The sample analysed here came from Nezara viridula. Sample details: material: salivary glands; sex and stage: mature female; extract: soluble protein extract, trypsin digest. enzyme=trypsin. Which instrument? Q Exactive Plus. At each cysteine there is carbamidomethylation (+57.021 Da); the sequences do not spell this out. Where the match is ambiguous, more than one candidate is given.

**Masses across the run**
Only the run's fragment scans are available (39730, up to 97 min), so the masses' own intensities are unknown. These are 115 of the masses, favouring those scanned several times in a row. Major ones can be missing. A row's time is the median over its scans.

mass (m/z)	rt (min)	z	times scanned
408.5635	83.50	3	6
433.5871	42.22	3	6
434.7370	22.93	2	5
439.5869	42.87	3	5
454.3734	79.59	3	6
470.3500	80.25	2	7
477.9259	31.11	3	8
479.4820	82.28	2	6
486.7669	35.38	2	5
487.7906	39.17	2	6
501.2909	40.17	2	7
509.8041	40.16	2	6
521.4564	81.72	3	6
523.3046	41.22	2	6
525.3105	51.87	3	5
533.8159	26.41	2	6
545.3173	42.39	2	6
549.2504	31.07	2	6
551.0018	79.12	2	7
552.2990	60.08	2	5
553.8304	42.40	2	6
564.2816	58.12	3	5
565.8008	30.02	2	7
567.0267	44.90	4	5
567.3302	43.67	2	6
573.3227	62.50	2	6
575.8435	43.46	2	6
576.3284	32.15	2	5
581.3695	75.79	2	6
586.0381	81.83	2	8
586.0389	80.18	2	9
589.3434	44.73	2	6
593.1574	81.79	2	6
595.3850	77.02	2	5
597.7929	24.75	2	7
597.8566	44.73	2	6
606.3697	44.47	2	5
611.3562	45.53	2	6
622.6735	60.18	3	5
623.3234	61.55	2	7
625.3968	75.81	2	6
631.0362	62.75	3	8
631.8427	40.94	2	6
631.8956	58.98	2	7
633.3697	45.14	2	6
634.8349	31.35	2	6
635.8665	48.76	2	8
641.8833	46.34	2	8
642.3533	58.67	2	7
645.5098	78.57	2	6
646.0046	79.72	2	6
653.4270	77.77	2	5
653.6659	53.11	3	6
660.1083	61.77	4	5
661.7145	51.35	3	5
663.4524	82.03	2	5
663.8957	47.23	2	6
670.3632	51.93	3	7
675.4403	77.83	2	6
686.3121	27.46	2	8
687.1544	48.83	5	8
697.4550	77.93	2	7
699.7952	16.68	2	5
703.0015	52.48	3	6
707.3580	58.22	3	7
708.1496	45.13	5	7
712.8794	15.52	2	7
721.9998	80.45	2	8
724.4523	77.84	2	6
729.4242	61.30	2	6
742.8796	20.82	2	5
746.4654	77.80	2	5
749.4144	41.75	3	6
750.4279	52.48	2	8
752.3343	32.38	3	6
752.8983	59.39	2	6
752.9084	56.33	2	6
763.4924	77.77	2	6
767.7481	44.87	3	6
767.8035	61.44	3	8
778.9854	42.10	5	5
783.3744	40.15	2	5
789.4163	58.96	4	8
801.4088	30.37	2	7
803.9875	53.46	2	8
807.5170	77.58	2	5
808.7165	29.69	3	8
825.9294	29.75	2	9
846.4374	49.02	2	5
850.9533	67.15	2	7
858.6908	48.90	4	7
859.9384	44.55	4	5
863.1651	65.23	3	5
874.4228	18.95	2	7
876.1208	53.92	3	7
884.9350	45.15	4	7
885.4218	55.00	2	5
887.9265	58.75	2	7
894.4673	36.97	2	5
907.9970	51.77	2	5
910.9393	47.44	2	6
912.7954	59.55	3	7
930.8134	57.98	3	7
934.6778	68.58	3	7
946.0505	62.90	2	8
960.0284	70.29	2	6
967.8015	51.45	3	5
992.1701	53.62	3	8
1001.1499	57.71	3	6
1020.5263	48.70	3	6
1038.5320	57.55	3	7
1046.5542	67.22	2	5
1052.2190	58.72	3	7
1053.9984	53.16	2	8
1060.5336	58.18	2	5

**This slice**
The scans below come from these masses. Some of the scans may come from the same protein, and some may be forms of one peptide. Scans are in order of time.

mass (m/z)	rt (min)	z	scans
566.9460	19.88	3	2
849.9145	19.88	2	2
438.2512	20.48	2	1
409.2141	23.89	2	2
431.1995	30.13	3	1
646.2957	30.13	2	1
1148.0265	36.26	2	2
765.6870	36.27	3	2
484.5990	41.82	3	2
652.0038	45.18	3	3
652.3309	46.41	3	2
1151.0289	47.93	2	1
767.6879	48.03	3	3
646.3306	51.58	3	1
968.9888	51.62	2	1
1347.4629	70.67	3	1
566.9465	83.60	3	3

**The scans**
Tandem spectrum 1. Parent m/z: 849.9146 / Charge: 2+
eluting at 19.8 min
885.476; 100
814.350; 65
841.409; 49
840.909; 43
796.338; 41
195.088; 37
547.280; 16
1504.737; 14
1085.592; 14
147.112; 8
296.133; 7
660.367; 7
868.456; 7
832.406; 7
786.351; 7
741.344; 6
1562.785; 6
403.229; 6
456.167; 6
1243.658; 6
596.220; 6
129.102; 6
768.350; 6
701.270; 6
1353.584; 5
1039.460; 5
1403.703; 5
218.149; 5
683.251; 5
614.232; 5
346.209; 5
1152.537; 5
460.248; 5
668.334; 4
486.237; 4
Peak labels: y1 +K (147.112) | y2 +A (218.149) | y3 +Q (346.209) | y4 +N (460.248) | y5 +S (547.280) | y6 +L (660.367) | y8 +PQ (885.476) | y10 +SI (1085.592) | y12 +GT (1243.658) | y13 +C (1403.703) | y14 +T (1504.737) | b2 +HG (195.088) | b3 +T (296.133) | b4 +C (456.167) | b6 +GT (614.232) | b7 +S (701.270) | b8 +I (814.350) | b10 +PQ (1039.460) | b11 +L (1152.537) | b14²⁺ +SNQ (741.344) | y1-H2O (129.102) | y8-NH3 (868.456) | b6-H2O (596.220) | b7-H2O (683.251) | b8-H2O (796.338) | b15-NH3²⁺ (768.350) | a8 (786.351) | parent-H2O²⁺ (840.909) | parent-NH3²⁺ (841.409) | internal PQLSNQ (668.334)
Leading candidate: HGTCGTSIPQLSNQAK (0.99)

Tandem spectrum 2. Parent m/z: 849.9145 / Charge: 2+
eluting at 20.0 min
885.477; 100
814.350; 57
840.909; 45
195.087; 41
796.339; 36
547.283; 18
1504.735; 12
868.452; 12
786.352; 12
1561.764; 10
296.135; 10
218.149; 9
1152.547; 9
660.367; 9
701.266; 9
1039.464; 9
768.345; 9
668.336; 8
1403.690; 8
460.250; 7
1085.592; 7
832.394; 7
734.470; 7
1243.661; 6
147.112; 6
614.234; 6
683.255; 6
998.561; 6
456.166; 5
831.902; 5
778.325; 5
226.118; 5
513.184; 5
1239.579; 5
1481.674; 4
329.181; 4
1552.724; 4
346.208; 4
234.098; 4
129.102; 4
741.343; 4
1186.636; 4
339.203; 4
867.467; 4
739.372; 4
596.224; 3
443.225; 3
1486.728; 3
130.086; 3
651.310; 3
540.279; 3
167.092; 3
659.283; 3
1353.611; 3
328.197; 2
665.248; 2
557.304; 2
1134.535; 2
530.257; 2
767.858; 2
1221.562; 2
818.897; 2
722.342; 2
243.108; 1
Same precursor as scan 1 and at about the same time. The peaks in common include that scan's y4, y5, y6, y8, y10, y12, y13 and y14.
Peak labels: y1 +K (147.112) | y2 +A (218.149) | y3 +Q (346.208) | y4 +N (460.250) | y5 +S (547.283) | y6 +L (660.367) | y8 +PQ (885.477) | y9 +I (998.561) | y10 +S (1085.592) | y11 +T (1186.636) | y12 +G (1243.661) | y13 +C (1403.690) | y14 +T (1504.735) | y15 +G (1561.764) | b2 +HG (195.087) | b3 +T (296.135) | b4 +C (456.166) | b5 +G (513.184) | b6 +T (614.234) | b7 +S (701.266) | b8 +I (814.350) | b10 +PQ (1039.464) | b11 +L (1152.547) | b12 +S (1239.579) | b13 +N (1353.611) | b14 +Q (1481.674) | b14²⁺ (741.343) | b15 +A (1552.724) | y1-H2O (129.102) | y1-NH3 (130.086) | y3-H2O (328.197) | y3-NH3 (329.181) | y4-NH3 (443.225) | y5-NH3 (530.257) | y8-H2O (867.467) | y8-NH3 (868.452) | y14-H2O (1486.728) | b6-H2O (596.224) | b7-H2O (683.255) | b8-H2O (796.339) | b11-H2O (1134.535) | b12-H2O (1221.562) | b15-H2O²⁺ (767.858) | b15-NH3²⁺ (768.345) | a2 (167.092) | a8 (786.352) | parent-H2O²⁺ (840.909) | internal PQ (226.118) | internal NQ (243.108) | internal IPQ (339.203) | internal PQLSN (540.279) | internal PQLSNQ (668.336)
Leading candidate: HGTCGTSIPQLSNQAK (0.99)

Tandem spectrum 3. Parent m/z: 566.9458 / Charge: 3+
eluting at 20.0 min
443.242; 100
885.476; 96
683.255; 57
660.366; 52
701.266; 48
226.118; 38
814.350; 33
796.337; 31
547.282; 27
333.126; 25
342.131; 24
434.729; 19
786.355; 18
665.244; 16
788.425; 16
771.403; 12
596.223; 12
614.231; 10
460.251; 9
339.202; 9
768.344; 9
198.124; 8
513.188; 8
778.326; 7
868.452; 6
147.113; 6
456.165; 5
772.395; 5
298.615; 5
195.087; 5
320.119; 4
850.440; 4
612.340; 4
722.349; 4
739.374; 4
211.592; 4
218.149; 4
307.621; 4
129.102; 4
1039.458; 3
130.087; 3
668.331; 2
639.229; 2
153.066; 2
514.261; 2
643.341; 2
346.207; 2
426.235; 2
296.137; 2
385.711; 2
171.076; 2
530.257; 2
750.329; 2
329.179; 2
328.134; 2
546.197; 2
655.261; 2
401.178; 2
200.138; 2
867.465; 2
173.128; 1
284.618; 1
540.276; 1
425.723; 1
Same neutral mass as scan 1, at another charge and at about the same time. The peaks in common include scan 1's b10, y1, y2, y3, y4, y5, y6 and y8.
Peak labels: y1 +K (147.113) | y2 +A (218.149) | y3 +Q (346.207) | y4 +N (460.251) | y5 +S (547.282) | y6 +L (660.366) | y7 +Q (788.425) | y8 +P (885.476) | y8²⁺ (443.242) | b2 +HG (195.087) | b3 +T (296.137) | b4 +C (456.165) | b5 +G (513.188) | b6 +T (614.231) | b6²⁺ (307.621) | b7 +S (701.266) | b8 +I (814.350) | b10 +PQ (1039.458) | y1-H2O (129.102) | y1-NH3 (130.087) | y2-H2O (200.138) | y3-NH3 (329.179) | y5-NH3 (530.257) | y6-NH3 (643.341) | y7-NH3 (771.403) | y7-H2O²⁺ (385.711) | y8-H2O (867.465) | y8-NH3 (868.452) | y8-NH3²⁺ (434.729) | b6-H2O (596.223) | b6-H2O²⁺ (298.615) | b7-H2O (683.255) | b7-H2O²⁺ (342.131) | b8-H2O (796.337) | b15-NH3²⁺ (768.344) | a8 (786.355) | internal PQ-CO (198.124) | internal PQ (226.118) | internal IPQ (339.202) | internal SNQA (401.178) | internal SIPQ (426.235) | internal PQLSN (540.276) | internal PQLSNQ (668.331)
Leading candidate: HGTCGTSIPQLSNQAK (0.99)

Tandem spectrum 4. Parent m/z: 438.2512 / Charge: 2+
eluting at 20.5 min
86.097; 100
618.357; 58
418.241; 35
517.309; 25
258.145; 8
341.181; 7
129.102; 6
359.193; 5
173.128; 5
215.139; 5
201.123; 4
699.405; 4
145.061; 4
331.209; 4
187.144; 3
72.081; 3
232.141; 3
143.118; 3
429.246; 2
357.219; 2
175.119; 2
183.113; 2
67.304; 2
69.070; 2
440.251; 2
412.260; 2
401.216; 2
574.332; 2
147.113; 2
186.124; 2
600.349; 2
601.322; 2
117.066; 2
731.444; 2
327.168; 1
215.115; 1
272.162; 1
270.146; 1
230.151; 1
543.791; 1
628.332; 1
Peak labels: no ion series assigned
Leading candidate: no reliable match

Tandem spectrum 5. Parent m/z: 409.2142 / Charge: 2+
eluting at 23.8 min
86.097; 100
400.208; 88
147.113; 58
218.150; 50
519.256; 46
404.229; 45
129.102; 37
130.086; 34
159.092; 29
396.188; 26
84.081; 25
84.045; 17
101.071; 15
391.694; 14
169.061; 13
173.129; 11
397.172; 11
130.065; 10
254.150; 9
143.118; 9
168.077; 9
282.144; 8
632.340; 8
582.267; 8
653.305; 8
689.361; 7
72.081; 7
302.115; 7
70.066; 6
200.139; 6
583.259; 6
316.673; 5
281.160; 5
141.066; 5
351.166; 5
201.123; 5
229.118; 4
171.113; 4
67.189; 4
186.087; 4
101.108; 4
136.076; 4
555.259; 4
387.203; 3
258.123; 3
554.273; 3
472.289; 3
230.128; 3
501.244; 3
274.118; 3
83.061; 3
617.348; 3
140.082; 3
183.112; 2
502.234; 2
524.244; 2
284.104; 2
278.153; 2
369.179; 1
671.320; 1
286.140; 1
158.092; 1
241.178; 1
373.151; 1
Peak labels: y1 +K (147.113) | y2 +A (218.150) | y3 +W (404.229) | y4 +D (519.256) | y5 +L (632.340) | y5²⁺ (316.673) | y6 +G (689.361) | b2 +QG (186.087) | b6 (671.320) | y1-H2O (129.102) | y1-NH3 (130.086) | y2-H2O (200.139) | y2-NH3 (201.123) | y3-NH3 (387.203) | y4-H2O (501.244) | y4-NH3 (502.234) | b2-H2O (168.077) | b2-NH3 (169.061) | b3-H2O (281.160) | b3-NH3 (282.144) | b4-H2O (396.188) | b4-NH3 (397.172) | b5-H2O (582.267) | b6-H2O (653.305) | a1 (101.071) | a2 (158.092) | parent-H2O²⁺ (400.208) | internal GL-CO (143.118) | internal GL (171.113) | internal LD (229.118) | internal WA-CO (230.128) | internal WA (258.123) | internal DW-CO (274.118) | internal GLD (286.140) | internal DW (302.115) | internal DWA (373.151) | imm Q-NH3 (84.045) | imm K-NH3 (84.081) | imm L/I (86.097) | imm K (101.108) | imm W (159.092)
Leading candidate: QGLDWAK (0.99)

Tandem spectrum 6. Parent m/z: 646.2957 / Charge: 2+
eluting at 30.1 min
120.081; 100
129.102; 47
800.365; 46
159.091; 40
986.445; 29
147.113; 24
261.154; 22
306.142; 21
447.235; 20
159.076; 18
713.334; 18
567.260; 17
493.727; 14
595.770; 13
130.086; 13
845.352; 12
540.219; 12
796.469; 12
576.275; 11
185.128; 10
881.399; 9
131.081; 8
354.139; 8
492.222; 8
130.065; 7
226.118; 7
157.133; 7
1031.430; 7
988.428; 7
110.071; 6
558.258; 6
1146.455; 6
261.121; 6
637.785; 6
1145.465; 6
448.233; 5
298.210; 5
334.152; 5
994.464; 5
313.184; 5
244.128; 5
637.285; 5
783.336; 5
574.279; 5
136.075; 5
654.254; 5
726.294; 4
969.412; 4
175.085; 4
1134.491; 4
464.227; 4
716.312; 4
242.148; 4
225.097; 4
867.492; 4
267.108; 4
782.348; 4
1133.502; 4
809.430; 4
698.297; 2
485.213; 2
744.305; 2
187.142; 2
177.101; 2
Peak labels: y1 +K (147.113) | y2 +N (261.154) | y3 +W (447.235) | y4 +E (576.275) | y5 +H (713.334) | y6 +S (800.365) | y7 +W (986.445) | y7²⁺ (493.727) | y8 +F (1133.502) | y8²⁺ (567.260) | y9²⁺ +G (595.770) | b2 +TG (159.076) | b3 +F (306.142) | b4 +W (492.222) | b6 +SH (716.312) | b7 +E (845.352) | b8 +W (1031.430) | b9 +N (1145.465) | y1-H2O (129.102) | y1-NH3 (130.086) | y2-NH3 (244.128) | y6-H2O (782.348) | y6-NH3 (783.336) | y7-NH3 (969.412) | y7-NH3²⁺ (485.213) | b6-H2O (698.297) | a2 (131.081) | a4 (464.227) | parent-H2O²⁺ (637.285) | parent-NH3²⁺ (637.785) | internal SH (225.097) | internal HE (267.108) | internal FW (334.152) | internal SHE (354.139) | internal WSHE (540.219) | imm H (110.071) | imm F (120.081) | imm W (159.091)
Leading candidate: TGFWSHEWNK (0.99)

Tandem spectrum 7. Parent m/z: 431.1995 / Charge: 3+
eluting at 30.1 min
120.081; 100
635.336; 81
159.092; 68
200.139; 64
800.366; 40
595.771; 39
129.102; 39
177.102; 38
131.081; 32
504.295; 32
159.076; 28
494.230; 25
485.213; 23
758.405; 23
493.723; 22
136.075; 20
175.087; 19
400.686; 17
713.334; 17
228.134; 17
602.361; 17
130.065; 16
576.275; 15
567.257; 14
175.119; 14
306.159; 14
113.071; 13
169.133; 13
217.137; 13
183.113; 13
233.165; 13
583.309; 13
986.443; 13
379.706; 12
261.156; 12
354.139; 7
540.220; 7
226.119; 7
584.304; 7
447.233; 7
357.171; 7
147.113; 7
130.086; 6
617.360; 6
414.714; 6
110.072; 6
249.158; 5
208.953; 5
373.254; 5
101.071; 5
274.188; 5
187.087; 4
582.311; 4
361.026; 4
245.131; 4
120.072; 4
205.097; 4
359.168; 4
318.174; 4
The same neutral mass as scan 6, in a different charge state and at about the same time. The peaks in common include that scan's y3, y4, y5, y6, y7, y7²⁺, y8²⁺ and y9²⁺.
Peak labels: y1 +K (147.113) | y2 +N (261.156) | y2²⁺ (131.081) | y3 +W (447.233) | y4 +E (576.275) | y5 +H (713.334) | y5²⁺ (357.171) | y6 +S (800.366) | y6²⁺ (400.686) | y7 +W (986.443) | y7²⁺ (493.723) | y8²⁺ +F (567.257) | y9²⁺ +G (595.771) | b2 +TG (159.076) | y1-H2O (129.102) | y1-NH3 (130.086) | y7-NH3²⁺ (485.213) | internal GF-CO (177.102) | internal GF (205.097) | internal SHE (354.139) | internal WSHE (540.220) | imm H (110.072) | imm F (120.081) | imm W (159.092) | y7²⁺ isotope (494.230)
Leading candidate: TGFWSHEWNK (0.99)

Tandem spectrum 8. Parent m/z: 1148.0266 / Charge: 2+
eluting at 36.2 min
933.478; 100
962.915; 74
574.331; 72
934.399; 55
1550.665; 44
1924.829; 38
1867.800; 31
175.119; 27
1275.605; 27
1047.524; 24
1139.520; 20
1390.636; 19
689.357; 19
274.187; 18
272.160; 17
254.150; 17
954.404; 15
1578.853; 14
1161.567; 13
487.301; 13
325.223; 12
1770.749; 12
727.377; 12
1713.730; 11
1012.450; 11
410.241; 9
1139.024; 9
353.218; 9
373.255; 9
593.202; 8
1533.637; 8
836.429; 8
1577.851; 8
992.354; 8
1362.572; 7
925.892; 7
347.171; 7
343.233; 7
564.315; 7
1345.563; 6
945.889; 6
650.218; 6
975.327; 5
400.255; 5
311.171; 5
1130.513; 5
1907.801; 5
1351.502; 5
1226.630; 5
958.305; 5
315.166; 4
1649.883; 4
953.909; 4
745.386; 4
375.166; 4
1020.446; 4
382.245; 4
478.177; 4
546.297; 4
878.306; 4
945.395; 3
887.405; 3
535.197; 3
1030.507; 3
Peak labels: y1 +R (175.119) | y2 +V (274.187) | y3 +V (373.255) | y4 +N (487.301) | y5 +S (574.331) | y6 +D (689.357) | y7 +F (836.429) | y8 +P (933.478) | y9 +N (1047.524) | y10 +N (1161.567) | y11 +N (1275.605) | y12 +D (1390.636) | y13 +C (1550.665) | y14 +Y (1713.730) | y15 +G (1770.749) | y16 +P (1867.800) | y16²⁺ (934.399) | y17 +G (1924.829) | y17²⁺ (962.915) | y18²⁺ +V (1012.450) | b3 +LGT (272.160) | b8 (745.386) | b10 +CD (1020.446) | b13 +NNN (1362.572) | y13-NH3 (1533.637) | y16-NH3²⁺ (925.892) | y17-NH3 (1907.801) | y17-H2O²⁺ (953.909) | y17-NH3²⁺ (954.404) | b3-H2O (254.150) | b4-H2O (353.218) | b5-H2O (410.241) | b7-H2O (564.315) | b8-H2O (727.377) | b9-H2O (887.405) | parent-H2O²⁺ (1139.024) | parent-NH3²⁺ (1139.520) | internal VGPG (311.171) | internal GTVG (315.166) | internal GPGY (375.166) | internal PGYC (478.177) | internal PGYCD (593.202)
Leading candidate: LGTVGPGYCDNNNPFDSNVVR (0.99)

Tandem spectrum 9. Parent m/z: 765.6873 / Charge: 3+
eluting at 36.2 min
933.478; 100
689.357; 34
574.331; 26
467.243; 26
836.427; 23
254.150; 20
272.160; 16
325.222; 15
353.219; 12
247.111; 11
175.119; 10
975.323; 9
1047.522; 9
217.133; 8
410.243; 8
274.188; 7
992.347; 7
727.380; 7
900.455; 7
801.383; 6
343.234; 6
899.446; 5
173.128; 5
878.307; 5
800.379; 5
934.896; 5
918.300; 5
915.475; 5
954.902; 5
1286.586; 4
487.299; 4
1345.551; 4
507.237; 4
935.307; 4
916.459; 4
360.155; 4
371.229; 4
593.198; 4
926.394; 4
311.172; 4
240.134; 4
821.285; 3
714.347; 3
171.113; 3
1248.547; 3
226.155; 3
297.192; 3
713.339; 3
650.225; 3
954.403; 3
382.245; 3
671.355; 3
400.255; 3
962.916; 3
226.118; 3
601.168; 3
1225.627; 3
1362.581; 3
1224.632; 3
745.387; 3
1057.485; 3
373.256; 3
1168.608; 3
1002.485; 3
Same neutral mass as scan 8, at another charge and at about the same time. Shared peaks include scan 8's y3, y4, y5, y6, y7, y8, y9 and y17²⁺.
Peak labels: y1 +R (175.119) | y2 +V (274.188) | y3 +V (373.256) | y4 +N (487.299) | y5 +S (574.331) | y6 +D (689.357) | y7 +F (836.427) | y8 +P (933.478) | y8²⁺ (467.243) | y9 +N (1047.522) | y17²⁺ (962.916) | b2 +LG (171.113) | b3 +T (272.160) | b4 +V (371.229) | b8 (745.387) | b13 (1362.581) | y8-H2O (915.475) | y8-NH3 (916.459) | y17-NH3²⁺ (954.403) | b3-H2O (254.150) | b4-H2O (353.219) | b5-H2O (410.243) | b8-H2O (727.380) | b13-NH3 (1345.551) | a4 (343.234) | internal VGPG (311.172) | internal PFD (360.155) | y17-NH3²⁺ isotope (954.902)
Leading candidate: LGTVGPGYCDNNNPFDSNVVR (0.99)

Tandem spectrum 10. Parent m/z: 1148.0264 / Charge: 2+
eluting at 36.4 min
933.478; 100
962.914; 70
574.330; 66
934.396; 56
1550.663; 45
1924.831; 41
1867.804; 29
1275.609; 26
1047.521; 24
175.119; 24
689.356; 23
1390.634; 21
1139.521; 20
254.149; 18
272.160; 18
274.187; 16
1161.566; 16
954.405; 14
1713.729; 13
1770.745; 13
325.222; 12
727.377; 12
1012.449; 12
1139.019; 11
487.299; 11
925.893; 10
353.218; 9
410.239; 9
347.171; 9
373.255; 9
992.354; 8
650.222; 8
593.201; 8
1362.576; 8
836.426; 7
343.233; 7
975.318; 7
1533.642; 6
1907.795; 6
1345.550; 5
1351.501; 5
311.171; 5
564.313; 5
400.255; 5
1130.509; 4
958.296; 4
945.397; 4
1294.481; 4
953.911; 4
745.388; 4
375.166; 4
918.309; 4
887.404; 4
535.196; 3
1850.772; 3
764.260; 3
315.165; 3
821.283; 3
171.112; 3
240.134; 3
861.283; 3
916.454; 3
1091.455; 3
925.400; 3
The same precursor as scan 8 and at about the same time. Recurring here: that scan's y13, y14, y15, y16, y16²⁺, y17, y17²⁺ and y18²⁺.
Peak labels: y1 +R (175.119) | y2 +V (274.187) | y3 +V (373.255) | y4 +N (487.299) | y5 +S (574.330) | y6 +D (689.356) | y7 +F (836.426) | y8 +P (933.478) | y9 +N (1047.521) | y10 +N (1161.566) | y11 +N (1275.609) | y12 +D (1390.634) | y13 +C (1550.663) | y14 +Y (1713.729) | y15 +G (1770.745) | y16 +P (1867.804) | y16²⁺ (934.396) | y17 +G (1924.831) | y17²⁺ (962.914) | y18²⁺ +V (1012.449) | b2 +LG (171.112) | b3 +T (272.160) | b8 (745.388) | b13 (1362.576) | y8-NH3 (916.454) | y13-NH3 (1533.642) | y16-NH3 (1850.772) | y16-H2O²⁺ (925.400) | y16-NH3²⁺ (925.893) | y17-NH3 (1907.795) | y17-H2O²⁺ (953.911) | y17-NH3²⁺ (954.405) | b3-H2O (254.149) | b4-H2O (353.218) | b5-H2O (410.239) | b7-H2O (564.313) | b8-H2O (727.377) | b9-H2O (887.404) | b13-NH3 (1345.550) | parent-H2O²⁺ (1139.019) | parent-NH3²⁺ (1139.521) | internal VGPG (311.171) | internal GTVG (315.165) | internal GPGY (375.166) | internal PGYCD (593.201)
Leading candidate: LGTVGPGYCDNNNPFDSNVVR (0.99)

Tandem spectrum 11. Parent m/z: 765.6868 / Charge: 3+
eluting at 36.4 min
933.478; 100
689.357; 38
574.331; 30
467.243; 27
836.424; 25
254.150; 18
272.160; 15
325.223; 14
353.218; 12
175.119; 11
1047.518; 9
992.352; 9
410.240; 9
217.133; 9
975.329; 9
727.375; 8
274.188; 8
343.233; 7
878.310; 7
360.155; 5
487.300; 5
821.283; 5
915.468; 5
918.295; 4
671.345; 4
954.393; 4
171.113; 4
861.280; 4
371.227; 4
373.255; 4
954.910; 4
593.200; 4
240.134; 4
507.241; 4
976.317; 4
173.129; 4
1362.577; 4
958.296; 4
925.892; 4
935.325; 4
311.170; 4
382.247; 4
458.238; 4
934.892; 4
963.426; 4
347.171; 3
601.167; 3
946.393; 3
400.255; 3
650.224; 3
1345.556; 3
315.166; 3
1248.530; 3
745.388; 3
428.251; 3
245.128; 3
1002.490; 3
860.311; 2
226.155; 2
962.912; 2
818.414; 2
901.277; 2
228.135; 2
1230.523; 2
The same neutral mass as scan 8, at another charge and at about the same time. Recurring here: that scan's y3, y4, y5, y6, y7, y8, y9 and y17²⁺.
Peak labels: y1 +R (175.119) | y2 +V (274.188) | y3 +V (373.255) | y4 +N (487.300) | y5 +S (574.331) | y6 +D (689.357) | y7 +F (836.424) | y8 +P (933.478) | y8²⁺ (467.243) | y9 +N (1047.518) | y17²⁺ (962.912) | b2 +LG (171.113) | b3 +T (272.160) | b4 +V (371.227) | b5 +G (428.251) | b8 +PGY (745.388) | b12 (1248.530) | b13 +N (1362.577) | y6-H2O (671.345) | y7-H2O (818.414) | y8-H2O (915.468) | y8-H2O²⁺ (458.238) | y16-NH3²⁺ (925.892) | y17-NH3²⁺ (954.393) | b3-H2O (254.150) | b4-H2O (353.218) | b5-H2O (410.240) | b8-H2O (727.375) | b12-H2O (1230.523) | b13-NH3 (1345.556) | a4 (343.233) | a5 (400.255) | internal PF-CO (217.133) | internal PF (245.128) | internal VGPG (311.170) | internal GTVG (315.166) | internal PFD (360.155) | internal PGYCD (593.200)
Leading candidate: LGTVGPGYCDNNNPFDSNVVR (0.99)

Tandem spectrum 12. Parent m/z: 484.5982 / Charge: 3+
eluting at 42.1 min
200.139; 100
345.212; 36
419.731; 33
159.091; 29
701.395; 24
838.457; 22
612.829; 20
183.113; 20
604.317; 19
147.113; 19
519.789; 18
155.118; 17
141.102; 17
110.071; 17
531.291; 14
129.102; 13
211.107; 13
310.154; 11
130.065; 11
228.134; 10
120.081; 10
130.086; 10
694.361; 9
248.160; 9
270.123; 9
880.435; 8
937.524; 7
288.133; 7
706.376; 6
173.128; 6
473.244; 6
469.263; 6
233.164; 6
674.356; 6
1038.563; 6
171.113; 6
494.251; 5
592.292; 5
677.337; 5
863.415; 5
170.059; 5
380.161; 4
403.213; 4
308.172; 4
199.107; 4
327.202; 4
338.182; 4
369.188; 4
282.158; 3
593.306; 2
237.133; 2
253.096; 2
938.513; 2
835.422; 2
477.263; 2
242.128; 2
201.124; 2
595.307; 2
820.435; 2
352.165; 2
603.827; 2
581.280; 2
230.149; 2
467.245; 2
Peak labels: y1 +K (147.113) | y2 +T (248.160) | y3 +P (345.212) | y4 +W (531.291) | y6 +GI (701.395) | y7 +H (838.457) | y7²⁺ (419.731) | y8 +V (937.524) | y8²⁺ (469.263) | y9 +T (1038.563) | y9²⁺ (519.789) | y10²⁺ +W (612.829) | b2 +NI (228.134) | y1-H2O (129.102) | y1-NH3 (130.086) | y2-H2O (230.149) | y3-H2O (327.202) | y10-H2O²⁺ (603.827) | y10-NH3²⁺ (604.317) | b2-NH3 (211.107) | a2 (200.139) | internal GI (171.113) | internal TV-CO (173.128) | internal TV-H2O (183.113) | internal PT (199.107) | internal TV (201.124) | internal VH (237.133) | internal WT-H2O (270.123) | internal WT (288.133) | internal HGI (308.172) | internal TVH (338.182) | internal HGIW (494.251) | imm H (110.071) | imm W (159.091)
Leading candidate: NIWTVHGIWPTK (0.99)

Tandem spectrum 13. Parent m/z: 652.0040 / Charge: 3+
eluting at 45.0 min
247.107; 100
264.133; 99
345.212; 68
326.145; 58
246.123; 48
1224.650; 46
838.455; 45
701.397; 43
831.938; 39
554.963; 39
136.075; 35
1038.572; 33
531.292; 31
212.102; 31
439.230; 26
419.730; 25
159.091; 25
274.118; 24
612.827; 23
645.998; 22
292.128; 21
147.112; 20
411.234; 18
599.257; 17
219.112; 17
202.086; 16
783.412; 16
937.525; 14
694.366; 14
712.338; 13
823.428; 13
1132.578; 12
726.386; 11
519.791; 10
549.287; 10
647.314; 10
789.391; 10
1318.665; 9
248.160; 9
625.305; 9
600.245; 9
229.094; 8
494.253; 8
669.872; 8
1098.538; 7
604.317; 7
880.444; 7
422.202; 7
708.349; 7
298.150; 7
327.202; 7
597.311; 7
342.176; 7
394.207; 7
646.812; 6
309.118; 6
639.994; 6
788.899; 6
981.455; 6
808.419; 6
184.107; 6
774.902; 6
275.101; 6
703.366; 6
Compared with scan 12, the neutral mass is about 502.22 Da heavier. Recurring here: that scan's y4, y6, y7, y7²⁺, y8, y9, y9²⁺ and y10²⁺.
Peak labels: y1 +K (147.112) | y2 +T (248.160) | y3 +P (345.212) | y4 +W (531.292) | y6 +GI (701.397) | y7 +H (838.455) | y7²⁺ (419.730) | y8 +V (937.525) | y9 +T (1038.572) | y9²⁺ (519.791) | y10 +W (1224.650) | y10²⁺ (612.827) | y12²⁺ +NI (726.386) | y13²⁺ +N (783.412) | y14²⁺ +P (831.938) | y14³⁺ (554.963) | b2 +QY (292.128) | y3-H2O (327.202) | y10-NH3²⁺ (604.317) | y13-NH3²⁺ (774.902) | y14-NH3²⁺ (823.428) | b2-H2O (274.118) | b2-NH3 (275.101) | b5-H2O (599.257) | b5-NH3 (600.245) | b6-H2O (712.338) | b9-H2O (1098.538) | b11-H2O²⁺ (646.812) | a2 (264.133) | parent-H2O³⁺ (645.998) | internal PN-CO (184.107) | internal PN (212.102) | internal NN (229.094) | internal PNN (326.145) | internal NNI (342.176) | internal PNNI (439.230) | internal HGIW (494.253) | internal PNNIW (625.305) | imm Y (136.075) | imm W (159.091) | b11-H2O²⁺ isotope (647.314)
Leading candidate: QYPNNIWTVHGIWPTK (0.99)

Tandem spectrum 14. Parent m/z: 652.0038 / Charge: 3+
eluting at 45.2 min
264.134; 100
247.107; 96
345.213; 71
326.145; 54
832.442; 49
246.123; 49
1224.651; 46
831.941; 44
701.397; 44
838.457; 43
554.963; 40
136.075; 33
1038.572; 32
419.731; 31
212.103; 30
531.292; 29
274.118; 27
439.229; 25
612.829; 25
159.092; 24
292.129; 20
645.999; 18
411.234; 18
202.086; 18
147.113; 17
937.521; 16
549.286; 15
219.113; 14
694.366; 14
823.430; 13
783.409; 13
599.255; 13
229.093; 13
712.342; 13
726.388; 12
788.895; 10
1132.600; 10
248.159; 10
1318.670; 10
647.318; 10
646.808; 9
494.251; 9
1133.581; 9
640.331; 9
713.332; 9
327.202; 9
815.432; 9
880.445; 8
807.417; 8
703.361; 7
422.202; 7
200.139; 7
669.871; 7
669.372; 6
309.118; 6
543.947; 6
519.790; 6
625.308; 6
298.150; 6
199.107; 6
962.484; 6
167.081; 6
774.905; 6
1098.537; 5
Same precursor as scan 13 and at about the same time. Shared peaks include that scan's y9, y9²⁺, y10, y10²⁺, y12²⁺, y13²⁺, y14²⁺ and y14³⁺.
Peak labels: y1 +K (147.113) | y2 +T (248.159) | y3 +P (345.213) | y4 +W (531.292) | y6 +GI (701.397) | y7 +H (838.457) | y7²⁺ (419.731) | y8 +V (937.521) | y9 +T (1038.572) | y9²⁺ (519.790) | y10 +W (1224.651) | y10²⁺ (612.829) | y11²⁺ +I (669.372) | y12²⁺ +N (726.388) | y13²⁺ +N (783.409) | y14²⁺ +P (831.941) | y14³⁺ (554.963) | b2 +QY (292.129) | y3-H2O (327.202) | y13-NH3²⁺ (774.905) | y14-NH3²⁺ (823.430) | b2-H2O (274.118) | b5-H2O (599.255) | b6-H2O (712.342) | b9-H2O (1098.537) | b11-H2O²⁺ (646.808) | a2 (264.134) | parent-H2O³⁺ (645.999) | internal PT (199.107) | internal PN (212.103) | internal NN (229.093) | internal PNN (326.145) | internal PNNI (439.229) | internal HGIW (494.251) | internal PNNIW (625.308) | imm Y (136.075) | imm W (159.092) | y11²⁺ isotope (669.871) | y14²⁺ isotope (832.442)
Leading candidate: QYPNNIWTVHGIWPTK (0.99)

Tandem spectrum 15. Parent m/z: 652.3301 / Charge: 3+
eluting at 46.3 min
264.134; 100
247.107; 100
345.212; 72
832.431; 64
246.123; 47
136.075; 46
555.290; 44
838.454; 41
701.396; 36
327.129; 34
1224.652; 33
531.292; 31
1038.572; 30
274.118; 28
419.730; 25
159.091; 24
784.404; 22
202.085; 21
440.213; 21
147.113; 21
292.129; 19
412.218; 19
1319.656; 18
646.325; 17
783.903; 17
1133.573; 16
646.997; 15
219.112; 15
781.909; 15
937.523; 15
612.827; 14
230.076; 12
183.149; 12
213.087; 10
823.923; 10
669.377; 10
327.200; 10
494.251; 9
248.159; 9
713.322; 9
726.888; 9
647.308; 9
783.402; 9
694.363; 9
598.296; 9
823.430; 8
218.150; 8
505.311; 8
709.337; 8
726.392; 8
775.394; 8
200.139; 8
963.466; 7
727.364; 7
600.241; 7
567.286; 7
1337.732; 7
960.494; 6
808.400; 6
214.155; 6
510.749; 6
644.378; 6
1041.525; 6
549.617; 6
Relative to scan 13, the neutral mass is about 0.98 Da heavier. Recurring here: scan 13's y6, y7, y7²⁺, y8, y9, y10, y10²⁺ and y12²⁺. Shifted by that mass, divided by the ion's charge: scan 13's y13²⁺ to 783.903, y14²⁺ to 832.431, y14³⁺ to 555.290.
Peak labels: y1 +K (147.113) | y2 +T (248.159) | y3 +P (345.212) | y4 +W (531.292) | y5 +I (644.378) | y6 +G (701.396) | y7 +H (838.454) | y7²⁺ (419.730) | y8 +V (937.523) | y9 +T (1038.572) | y10 +W (1224.652) | y10²⁺ (612.827) | y11 +I (1337.732) | y11²⁺ (669.377) | y12²⁺ +N (726.392) | y13²⁺ +N(deam) (783.903) | y14²⁺ +P (832.431) | y14³⁺ (555.290) | b2 +QY (292.129) | y3-H2O (327.200) | y13-NH3²⁺ (775.394) | y14-H2O²⁺ (823.430) | y14-NH3²⁺ (823.923) | b2-H2O (274.118) | b5-H2O (600.241) | b6-H2O (713.322) | b11-H2O²⁺ (647.308) | a2 (264.134) | parent-H2O³⁺ (646.325) | internal PN(deam) (213.087) | internal N(deam)N (230.076) | internal PN(deam)N (327.129) | internal PN(deam)NI (440.213) | internal HGIW (494.251) | imm Y (136.075) | imm W (159.091) | y12²⁺ isotope (726.888) | y13²⁺ isotope (784.404)
Leading candidate: QYPN(deam)NIWTVHGIWPTK (0.65); QYPNN(deam)IWTVHGIWPTK (0.30)

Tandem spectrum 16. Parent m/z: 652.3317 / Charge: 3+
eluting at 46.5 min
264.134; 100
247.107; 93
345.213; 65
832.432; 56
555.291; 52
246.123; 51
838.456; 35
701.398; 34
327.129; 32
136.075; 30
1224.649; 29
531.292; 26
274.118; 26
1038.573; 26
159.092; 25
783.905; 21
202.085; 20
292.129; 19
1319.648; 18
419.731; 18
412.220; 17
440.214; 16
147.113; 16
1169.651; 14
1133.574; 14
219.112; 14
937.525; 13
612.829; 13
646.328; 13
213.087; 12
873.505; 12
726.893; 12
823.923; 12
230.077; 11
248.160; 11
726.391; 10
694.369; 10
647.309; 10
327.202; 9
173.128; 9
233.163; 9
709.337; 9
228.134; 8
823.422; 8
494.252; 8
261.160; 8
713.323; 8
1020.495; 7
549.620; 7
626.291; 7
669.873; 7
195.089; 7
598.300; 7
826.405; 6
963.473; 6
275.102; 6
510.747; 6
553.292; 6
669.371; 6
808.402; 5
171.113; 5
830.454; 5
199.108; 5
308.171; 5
Relative to scan 13, this peptide measures about 0.98 Da heavier. The peaks in common include scan 13's y6, y7, y7²⁺, y8, y9, y10, y10²⁺ and y12²⁺. Moved by the same mass, divided by the ion's charge: scan 13's y13²⁺ to 783.905, y14²⁺ to 832.432, y14³⁺ to 555.291.
Peak labels: y1 +K (147.113) | y2 +T (248.160) | y3 +P (345.213) | y4 +W (531.292) | y6 +GI (701.398) | y7 +H (838.456) | y7²⁺ (419.731) | y8 +V (937.525) | y9 +T (1038.573) | y10 +W (1224.649) | y10²⁺ (612.829) | y11²⁺ +I (669.371) | y12²⁺ +N (726.391) | y13²⁺ +N(deam) (783.905) | y14²⁺ +P (832.432) | y14³⁺ (555.291) | b2 +QY (292.129) | y3-H2O (327.202) | y14-H2O²⁺ (823.422) | y14-NH3²⁺ (823.923) | b2-H2O (274.118) | b2-NH3 (275.102) | b6-H2O (713.323) | b11-H2O²⁺ (647.309) | a2 (264.134) | parent-H2O³⁺ (646.328) | internal GI (171.113) | internal HG (195.089) | internal PT (199.108) | internal PN(deam) (213.087) | internal NI (228.134) | internal N(deam)N (230.077) | internal HGI (308.171) | internal PN(deam)N (327.129) | internal PN(deam)NI (440.214) | internal HGIW (494.252) | internal PN(deam)NIW (626.291) | imm Y (136.075) | imm W (159.092) | y11²⁺ isotope (669.873) | y12²⁺ isotope (726.893)
Leading candidate: QYPN(deam)NIWTVHGIWPTK (0.80); QYPNN(deam)IWTVHGIWPTK (0.20)

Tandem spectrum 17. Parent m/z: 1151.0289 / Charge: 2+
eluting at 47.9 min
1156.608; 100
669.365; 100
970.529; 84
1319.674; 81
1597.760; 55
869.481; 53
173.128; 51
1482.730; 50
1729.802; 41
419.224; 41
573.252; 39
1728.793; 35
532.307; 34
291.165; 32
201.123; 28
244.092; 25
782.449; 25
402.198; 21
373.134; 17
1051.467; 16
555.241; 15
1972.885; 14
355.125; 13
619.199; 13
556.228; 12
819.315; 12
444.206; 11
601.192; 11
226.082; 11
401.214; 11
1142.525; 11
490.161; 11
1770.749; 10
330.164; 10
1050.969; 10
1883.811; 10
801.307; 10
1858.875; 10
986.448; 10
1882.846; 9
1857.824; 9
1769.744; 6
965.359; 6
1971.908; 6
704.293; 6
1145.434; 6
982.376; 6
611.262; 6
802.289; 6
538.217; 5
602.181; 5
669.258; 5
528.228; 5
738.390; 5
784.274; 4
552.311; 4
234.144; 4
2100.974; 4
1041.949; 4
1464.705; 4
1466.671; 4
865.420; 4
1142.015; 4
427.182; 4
Peak labels: y2 +SK (234.144) | y3 +G (291.165) | y4 +Q (419.224) | y5 +I (532.307) | y6 +H (669.365) | y7 +I (782.449) | y8 +S (869.481) | y9 +T (970.529) | y10 +W (1156.608) | y11 +Y (1319.674) | y12 +Y (1482.730) | y13 +D (1597.760) | y14 +M (1728.793) | y15 +E (1857.824) | y16 +N (1971.908) | y16²⁺ (986.448) | y17²⁺ +E (1050.969) | b2 +SI (201.123) | b3 +E (330.164) | b4 +N (444.206) | b5 +E (573.252) | b6 +M (704.293) | b7 +D (819.315) | b8 +Y (982.376) | b9 +Y (1145.434) | b14 (1769.744) | b15 +I (1882.846) | y4-H2O (401.214) | y4-NH3 (402.198) | y12-H2O (1464.705) | y17-H2O²⁺ (1041.949) | b4-NH3 (427.182) | b5-H2O (555.241) | b5-NH3 (556.228) | b7-H2O (801.307) | b7-NH3 (802.289) | b8-NH3 (965.359) | a2 (173.128) | parent-H2O²⁺ (1142.015) | parent-NH3²⁺ (1142.525) | internal EN-H2O (226.082) | internal EN (244.092) | internal ENE-H2O (355.125) | internal ENE (373.134) | internal NEMD (490.161) | y17²⁺ isotope (1051.467) | y14 isotope (1729.802) | b14 isotope (1770.749)
Leading candidate: SIENEMDYYWTSIHIQGSK (0.99)

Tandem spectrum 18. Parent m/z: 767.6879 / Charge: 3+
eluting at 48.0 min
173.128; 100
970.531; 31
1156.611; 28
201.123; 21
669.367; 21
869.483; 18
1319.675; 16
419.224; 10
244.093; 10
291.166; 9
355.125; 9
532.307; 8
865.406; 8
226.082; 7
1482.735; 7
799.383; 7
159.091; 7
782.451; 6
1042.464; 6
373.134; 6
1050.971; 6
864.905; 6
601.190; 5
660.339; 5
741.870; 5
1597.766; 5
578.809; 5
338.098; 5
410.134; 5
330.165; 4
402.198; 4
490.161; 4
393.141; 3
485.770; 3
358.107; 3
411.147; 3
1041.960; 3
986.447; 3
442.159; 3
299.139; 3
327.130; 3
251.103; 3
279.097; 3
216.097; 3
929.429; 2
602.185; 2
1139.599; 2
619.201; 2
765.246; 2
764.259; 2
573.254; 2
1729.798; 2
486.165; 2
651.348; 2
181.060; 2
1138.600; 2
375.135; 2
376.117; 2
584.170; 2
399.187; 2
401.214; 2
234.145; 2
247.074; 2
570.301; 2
The same neutral mass as scan 17, at another charge and at about the same time. Shared peaks include that scan's y8, y9, y10, y11, y12, y13, y16²⁺ and y17²⁺.
Peak labels: y2 +SK (234.145) | y3 +G (291.166) | y4 +Q (419.224) | y5 +I (532.307) | y6 +H (669.367) | y7 +I (782.451) | y8 +S (869.483) | y9 +T (970.531) | y9²⁺ (485.770) | y10 +W (1156.611) | y10²⁺ (578.809) | y11 +Y (1319.675) | y11²⁺ (660.339) | y12 +Y (1482.735) | y12²⁺ (741.870) | y13 +D (1597.766) | y13²⁺ (799.383) | y14²⁺ +M (864.905) | y15²⁺ +E (929.429) | y16²⁺ +N (986.447) | y17²⁺ +E (1050.971) | b2 +SI (201.123) | b3 +E (330.165) | b5 +NE (573.254) | y4-H2O (401.214) | y4-NH3 (402.198) | y10-H2O (1138.600) | y10-NH3²⁺ (570.301) | y17-H2O²⁺ (1041.960) | y17-NH3²⁺ (1042.464) | a2 (173.128) | internal EN-CO (216.097) | internal EN-H2O (226.082) | internal EN (244.093) | internal MD (247.074) | internal DY-CO (251.103) | internal DY (279.097) | internal ENE-H2O (355.125) | internal EMD-H2O (358.107) | internal ENE (373.134) | internal NEM (375.135) | internal EMD (376.117) | internal DYY (442.159) | internal NEMD (490.161) | imm W (159.091) | y14²⁺ isotope (865.406) | y10-H2O isotope (1139.599)
Leading candidate: SIENEMDYYWTSIHIQGSK (0.99)

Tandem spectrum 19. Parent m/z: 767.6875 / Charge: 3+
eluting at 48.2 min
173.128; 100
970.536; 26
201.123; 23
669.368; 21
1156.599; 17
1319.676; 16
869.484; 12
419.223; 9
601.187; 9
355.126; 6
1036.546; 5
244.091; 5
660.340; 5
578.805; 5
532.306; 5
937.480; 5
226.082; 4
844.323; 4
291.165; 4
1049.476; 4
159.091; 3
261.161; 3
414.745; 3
The same precursor as scan 18 and at about the same time. Shared peaks include scan 18's y5, y6, y8, y9, y10, y10²⁺, y11 and y11²⁺.
Peak labels: y3 +GSK (291.165) | y4 +Q (419.223) | y5 +I (532.306) | y6 +H (669.368) | y8 +SI (869.484) | y9 +T (970.536) | y10 +W (1156.599) | y10²⁺ (578.805) | y11 +Y (1319.676) | y11²⁺ (660.340) | b2 +SI (201.123) | a2 (173.128) | internal EN-H2O (226.082) | internal EN (244.091) | imm W (159.091)
Leading candidate: SIENEMDYYWTSIHIQGSK (0.99)

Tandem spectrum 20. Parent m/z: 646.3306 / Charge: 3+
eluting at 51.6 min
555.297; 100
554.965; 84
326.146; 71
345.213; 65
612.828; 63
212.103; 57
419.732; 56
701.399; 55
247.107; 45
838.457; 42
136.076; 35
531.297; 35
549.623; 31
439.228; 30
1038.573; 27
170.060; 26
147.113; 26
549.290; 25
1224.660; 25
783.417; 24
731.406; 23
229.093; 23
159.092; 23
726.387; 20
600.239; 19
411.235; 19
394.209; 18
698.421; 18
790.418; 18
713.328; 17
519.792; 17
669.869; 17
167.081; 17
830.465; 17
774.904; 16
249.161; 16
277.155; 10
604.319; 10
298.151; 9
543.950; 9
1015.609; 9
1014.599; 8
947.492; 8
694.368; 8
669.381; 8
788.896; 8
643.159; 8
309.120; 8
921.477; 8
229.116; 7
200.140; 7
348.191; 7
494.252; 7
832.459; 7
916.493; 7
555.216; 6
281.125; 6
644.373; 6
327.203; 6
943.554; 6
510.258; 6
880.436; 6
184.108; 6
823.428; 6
Against scan 14, this peptide measures about 17.02 Da lighter. Recurring here: scan 14's y9, y9²⁺, y10, y10²⁺, y11²⁺, y12²⁺, y13²⁺ and y14³⁺.
Peak labels: y1 +K (147.113) | y3 +PT (345.213) | y4 +W (531.297) | y5 +I (644.373) | y6 +G (701.399) | y7 +H (838.457) | y7²⁺ (419.732) | y9 +TV (1038.573) | y9²⁺ (519.792) | y10 +W (1224.660) | y10²⁺ (612.828) | y11²⁺ +I (669.381) | y12²⁺ +N (726.387) | y13²⁺ +N (783.417) | y14³⁺ +P (554.965) | b5 (600.239) | b6 +I (713.328) | y3-H2O (327.203) | y10-NH3²⁺ (604.319) | y13-NH3²⁺ (774.904) | y14-NH3²⁺ (823.428) | a2 (247.107) | internal PN-CO (184.108) | internal PN (212.103) | internal NN (229.093) | internal PNN (326.146) | internal PNNI (439.228) | internal HGIW (494.252) | imm Y (136.076) | imm W (159.092) | y14³⁺ isotope (555.297)
Leading candidate: (pyro)-QYPNNIWTVHGIWPTK (0.99)

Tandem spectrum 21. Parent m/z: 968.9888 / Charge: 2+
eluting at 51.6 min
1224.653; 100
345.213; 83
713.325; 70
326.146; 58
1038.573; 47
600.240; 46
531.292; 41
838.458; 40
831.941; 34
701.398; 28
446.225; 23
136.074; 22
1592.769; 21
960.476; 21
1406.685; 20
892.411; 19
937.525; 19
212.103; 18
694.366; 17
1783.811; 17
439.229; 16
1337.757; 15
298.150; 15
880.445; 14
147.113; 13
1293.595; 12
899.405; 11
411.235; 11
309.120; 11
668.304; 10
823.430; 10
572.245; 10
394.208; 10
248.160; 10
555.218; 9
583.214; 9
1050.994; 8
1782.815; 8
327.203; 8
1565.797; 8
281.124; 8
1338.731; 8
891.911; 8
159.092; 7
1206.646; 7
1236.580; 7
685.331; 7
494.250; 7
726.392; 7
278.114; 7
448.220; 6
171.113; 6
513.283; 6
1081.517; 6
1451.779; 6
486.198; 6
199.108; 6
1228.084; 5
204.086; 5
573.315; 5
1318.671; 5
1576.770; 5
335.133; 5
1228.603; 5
Same neutral mass as scan 20, at another charge and at about the same time. Recurring here: that scan's y1, y3, y4, y6, y7, y9, y10 and y12²⁺.
Peak labels: y1 +K (147.113) | y2 +T (248.160) | y3 +P (345.213) | y4 +W (531.292) | y6 +GI (701.398) | y7 +H (838.458) | y8 +V (937.525) | y9 +T (1038.573) | y10 +W (1224.653) | y12 +NI (1451.779) | y12²⁺ (726.392) | y14²⁺ +PN (831.941) | b4 (486.198) | b5 +N (600.240) | b6 +I (713.325) | b7 +W (899.405) | b10 +TVH (1236.580) | b11 +G (1293.595) | b12 +I (1406.685) | b13 +W (1592.769) | y3-H2O (327.203) | y4-H2O (513.283) | y10-H2O (1206.646) | y14-NH3²⁺ (823.430) | b5-NH3 (583.214) | b9-H2O (1081.517) | a5 (572.245) | a6 (685.331) | parent-NH3²⁺ (960.476) | internal GI (171.113) | internal PT (199.108) | internal PN (212.103) | internal PNN (326.146) | internal PNNI (439.229) | internal HGIW (494.250) | imm Y (136.074) | imm W (159.092)
Leading candidate: (pyro)-QYPNNIWTVHGIWPTK (0.99)

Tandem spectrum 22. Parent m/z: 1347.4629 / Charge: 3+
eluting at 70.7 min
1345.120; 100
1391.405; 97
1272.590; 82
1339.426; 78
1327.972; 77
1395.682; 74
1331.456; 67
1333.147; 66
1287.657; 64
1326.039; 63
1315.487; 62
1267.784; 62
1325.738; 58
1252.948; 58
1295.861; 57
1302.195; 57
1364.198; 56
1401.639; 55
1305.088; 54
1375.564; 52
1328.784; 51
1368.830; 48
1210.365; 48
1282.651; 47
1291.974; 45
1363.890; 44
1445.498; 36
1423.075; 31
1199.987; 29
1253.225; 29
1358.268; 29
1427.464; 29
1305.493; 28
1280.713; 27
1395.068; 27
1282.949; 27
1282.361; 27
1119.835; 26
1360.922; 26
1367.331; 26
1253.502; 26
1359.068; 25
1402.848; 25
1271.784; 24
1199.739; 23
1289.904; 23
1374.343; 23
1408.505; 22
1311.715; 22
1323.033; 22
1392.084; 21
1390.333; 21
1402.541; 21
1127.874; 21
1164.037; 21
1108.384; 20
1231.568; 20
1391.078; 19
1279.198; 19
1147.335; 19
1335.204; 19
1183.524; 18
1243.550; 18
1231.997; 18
Peak labels: no ion series assigned
Leading candidate: unassigned

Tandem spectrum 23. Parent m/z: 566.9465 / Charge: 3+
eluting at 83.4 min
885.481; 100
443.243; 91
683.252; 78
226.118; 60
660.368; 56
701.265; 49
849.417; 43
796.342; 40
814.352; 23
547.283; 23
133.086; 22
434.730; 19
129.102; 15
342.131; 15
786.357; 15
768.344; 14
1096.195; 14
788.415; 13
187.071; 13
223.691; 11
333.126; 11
The same precursor as scan 3, but 63 min later. Shared peaks include scan 3's b7, b8, y5, y6, y8 and y8²⁺.
Peak labels: y5 (547.283) | y6 +L (660.368) | y8 +PQ (885.481) | y8²⁺ (443.243) | b7 (701.265) | b8 +I (814.352) | y1-H2O (129.102) | y8-NH3²⁺ (434.730) | b7-H2O (683.252) | b7-H2O²⁺ (342.131) | b8-H2O (796.342) | b15-NH3²⁺ (768.344) | a8 (786.357) | internal PQ (226.118)
Leading candidate: HGTCGTSIPQLSNQAK (0.90)

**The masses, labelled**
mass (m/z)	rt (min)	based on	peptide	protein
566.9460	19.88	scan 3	HGTCGTSIPQLSNQAK	Uncharacterized protein (A0A9P0MYA5)
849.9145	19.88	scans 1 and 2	HGTCGTSIPQLSNQAK	Uncharacterized protein (A0A9P0MYA5)
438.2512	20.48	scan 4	not assigned	-
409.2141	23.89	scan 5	QGLDWAK	Uncharacterized protein (A0A9P0MYA5)
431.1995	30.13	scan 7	TGFWSHEWNK	Uncharacterized protein (A0A9P0MYA5)
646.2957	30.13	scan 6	TGFWSHEWNK	Uncharacterized protein (A0A9P0MYA5)
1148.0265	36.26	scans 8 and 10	LGTVGPGYCDNNNPFDSNVVR	Uncharacterized protein (A0A9P0MYA5)
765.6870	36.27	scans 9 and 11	LGTVGPGYCDNNNPFDSNVVR	Uncharacterized protein (A0A9P0MYA5)
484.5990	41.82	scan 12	NIWTVHGIWPTK	Uncharacterized protein (A0A9P0MYA5)
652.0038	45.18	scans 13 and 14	QYPNNIWTVHGIWPTK	Uncharacterized protein (A0A9P0MYA5)
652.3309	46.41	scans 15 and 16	QYPN(deam)NIWTVHGIWPTK (site uncertain)	Uncharacterized protein (A0A9P0MYA5)
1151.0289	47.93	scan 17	SIENEMDYYWTSIHIQGSK	Uncharacterized protein (A0A9P0MYA5)
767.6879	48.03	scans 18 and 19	SIENEMDYYWTSIHIQGSK	Uncharacterized protein (A0A9P0MYA5)
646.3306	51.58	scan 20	(pyro)-QYPNNIWTVHGIWPTK	Uncharacterized protein (A0A9P0MYA5)
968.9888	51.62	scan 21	(pyro)-QYPNNIWTVHGIWPTK	Uncharacterized protein (A0A9P0MYA5)
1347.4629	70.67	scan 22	not assigned	-
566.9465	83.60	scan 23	HGTCGTSIPQLSNQAK	Uncharacterized protein (A0A9P0MYA5)

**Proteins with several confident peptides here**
- Scans 1, 2, 3, 5, 6, 7, 8, 9, 10, 11, 12, 13, 14, 15, 16, 17, 18, 19, 20, 21 and 23: 7 peptides of Uncharacterized protein (NEZAVI_LOCUS14726, A0A9P0MYA5). These scans cover residues 55-136 and 140-146 of its 239 residues.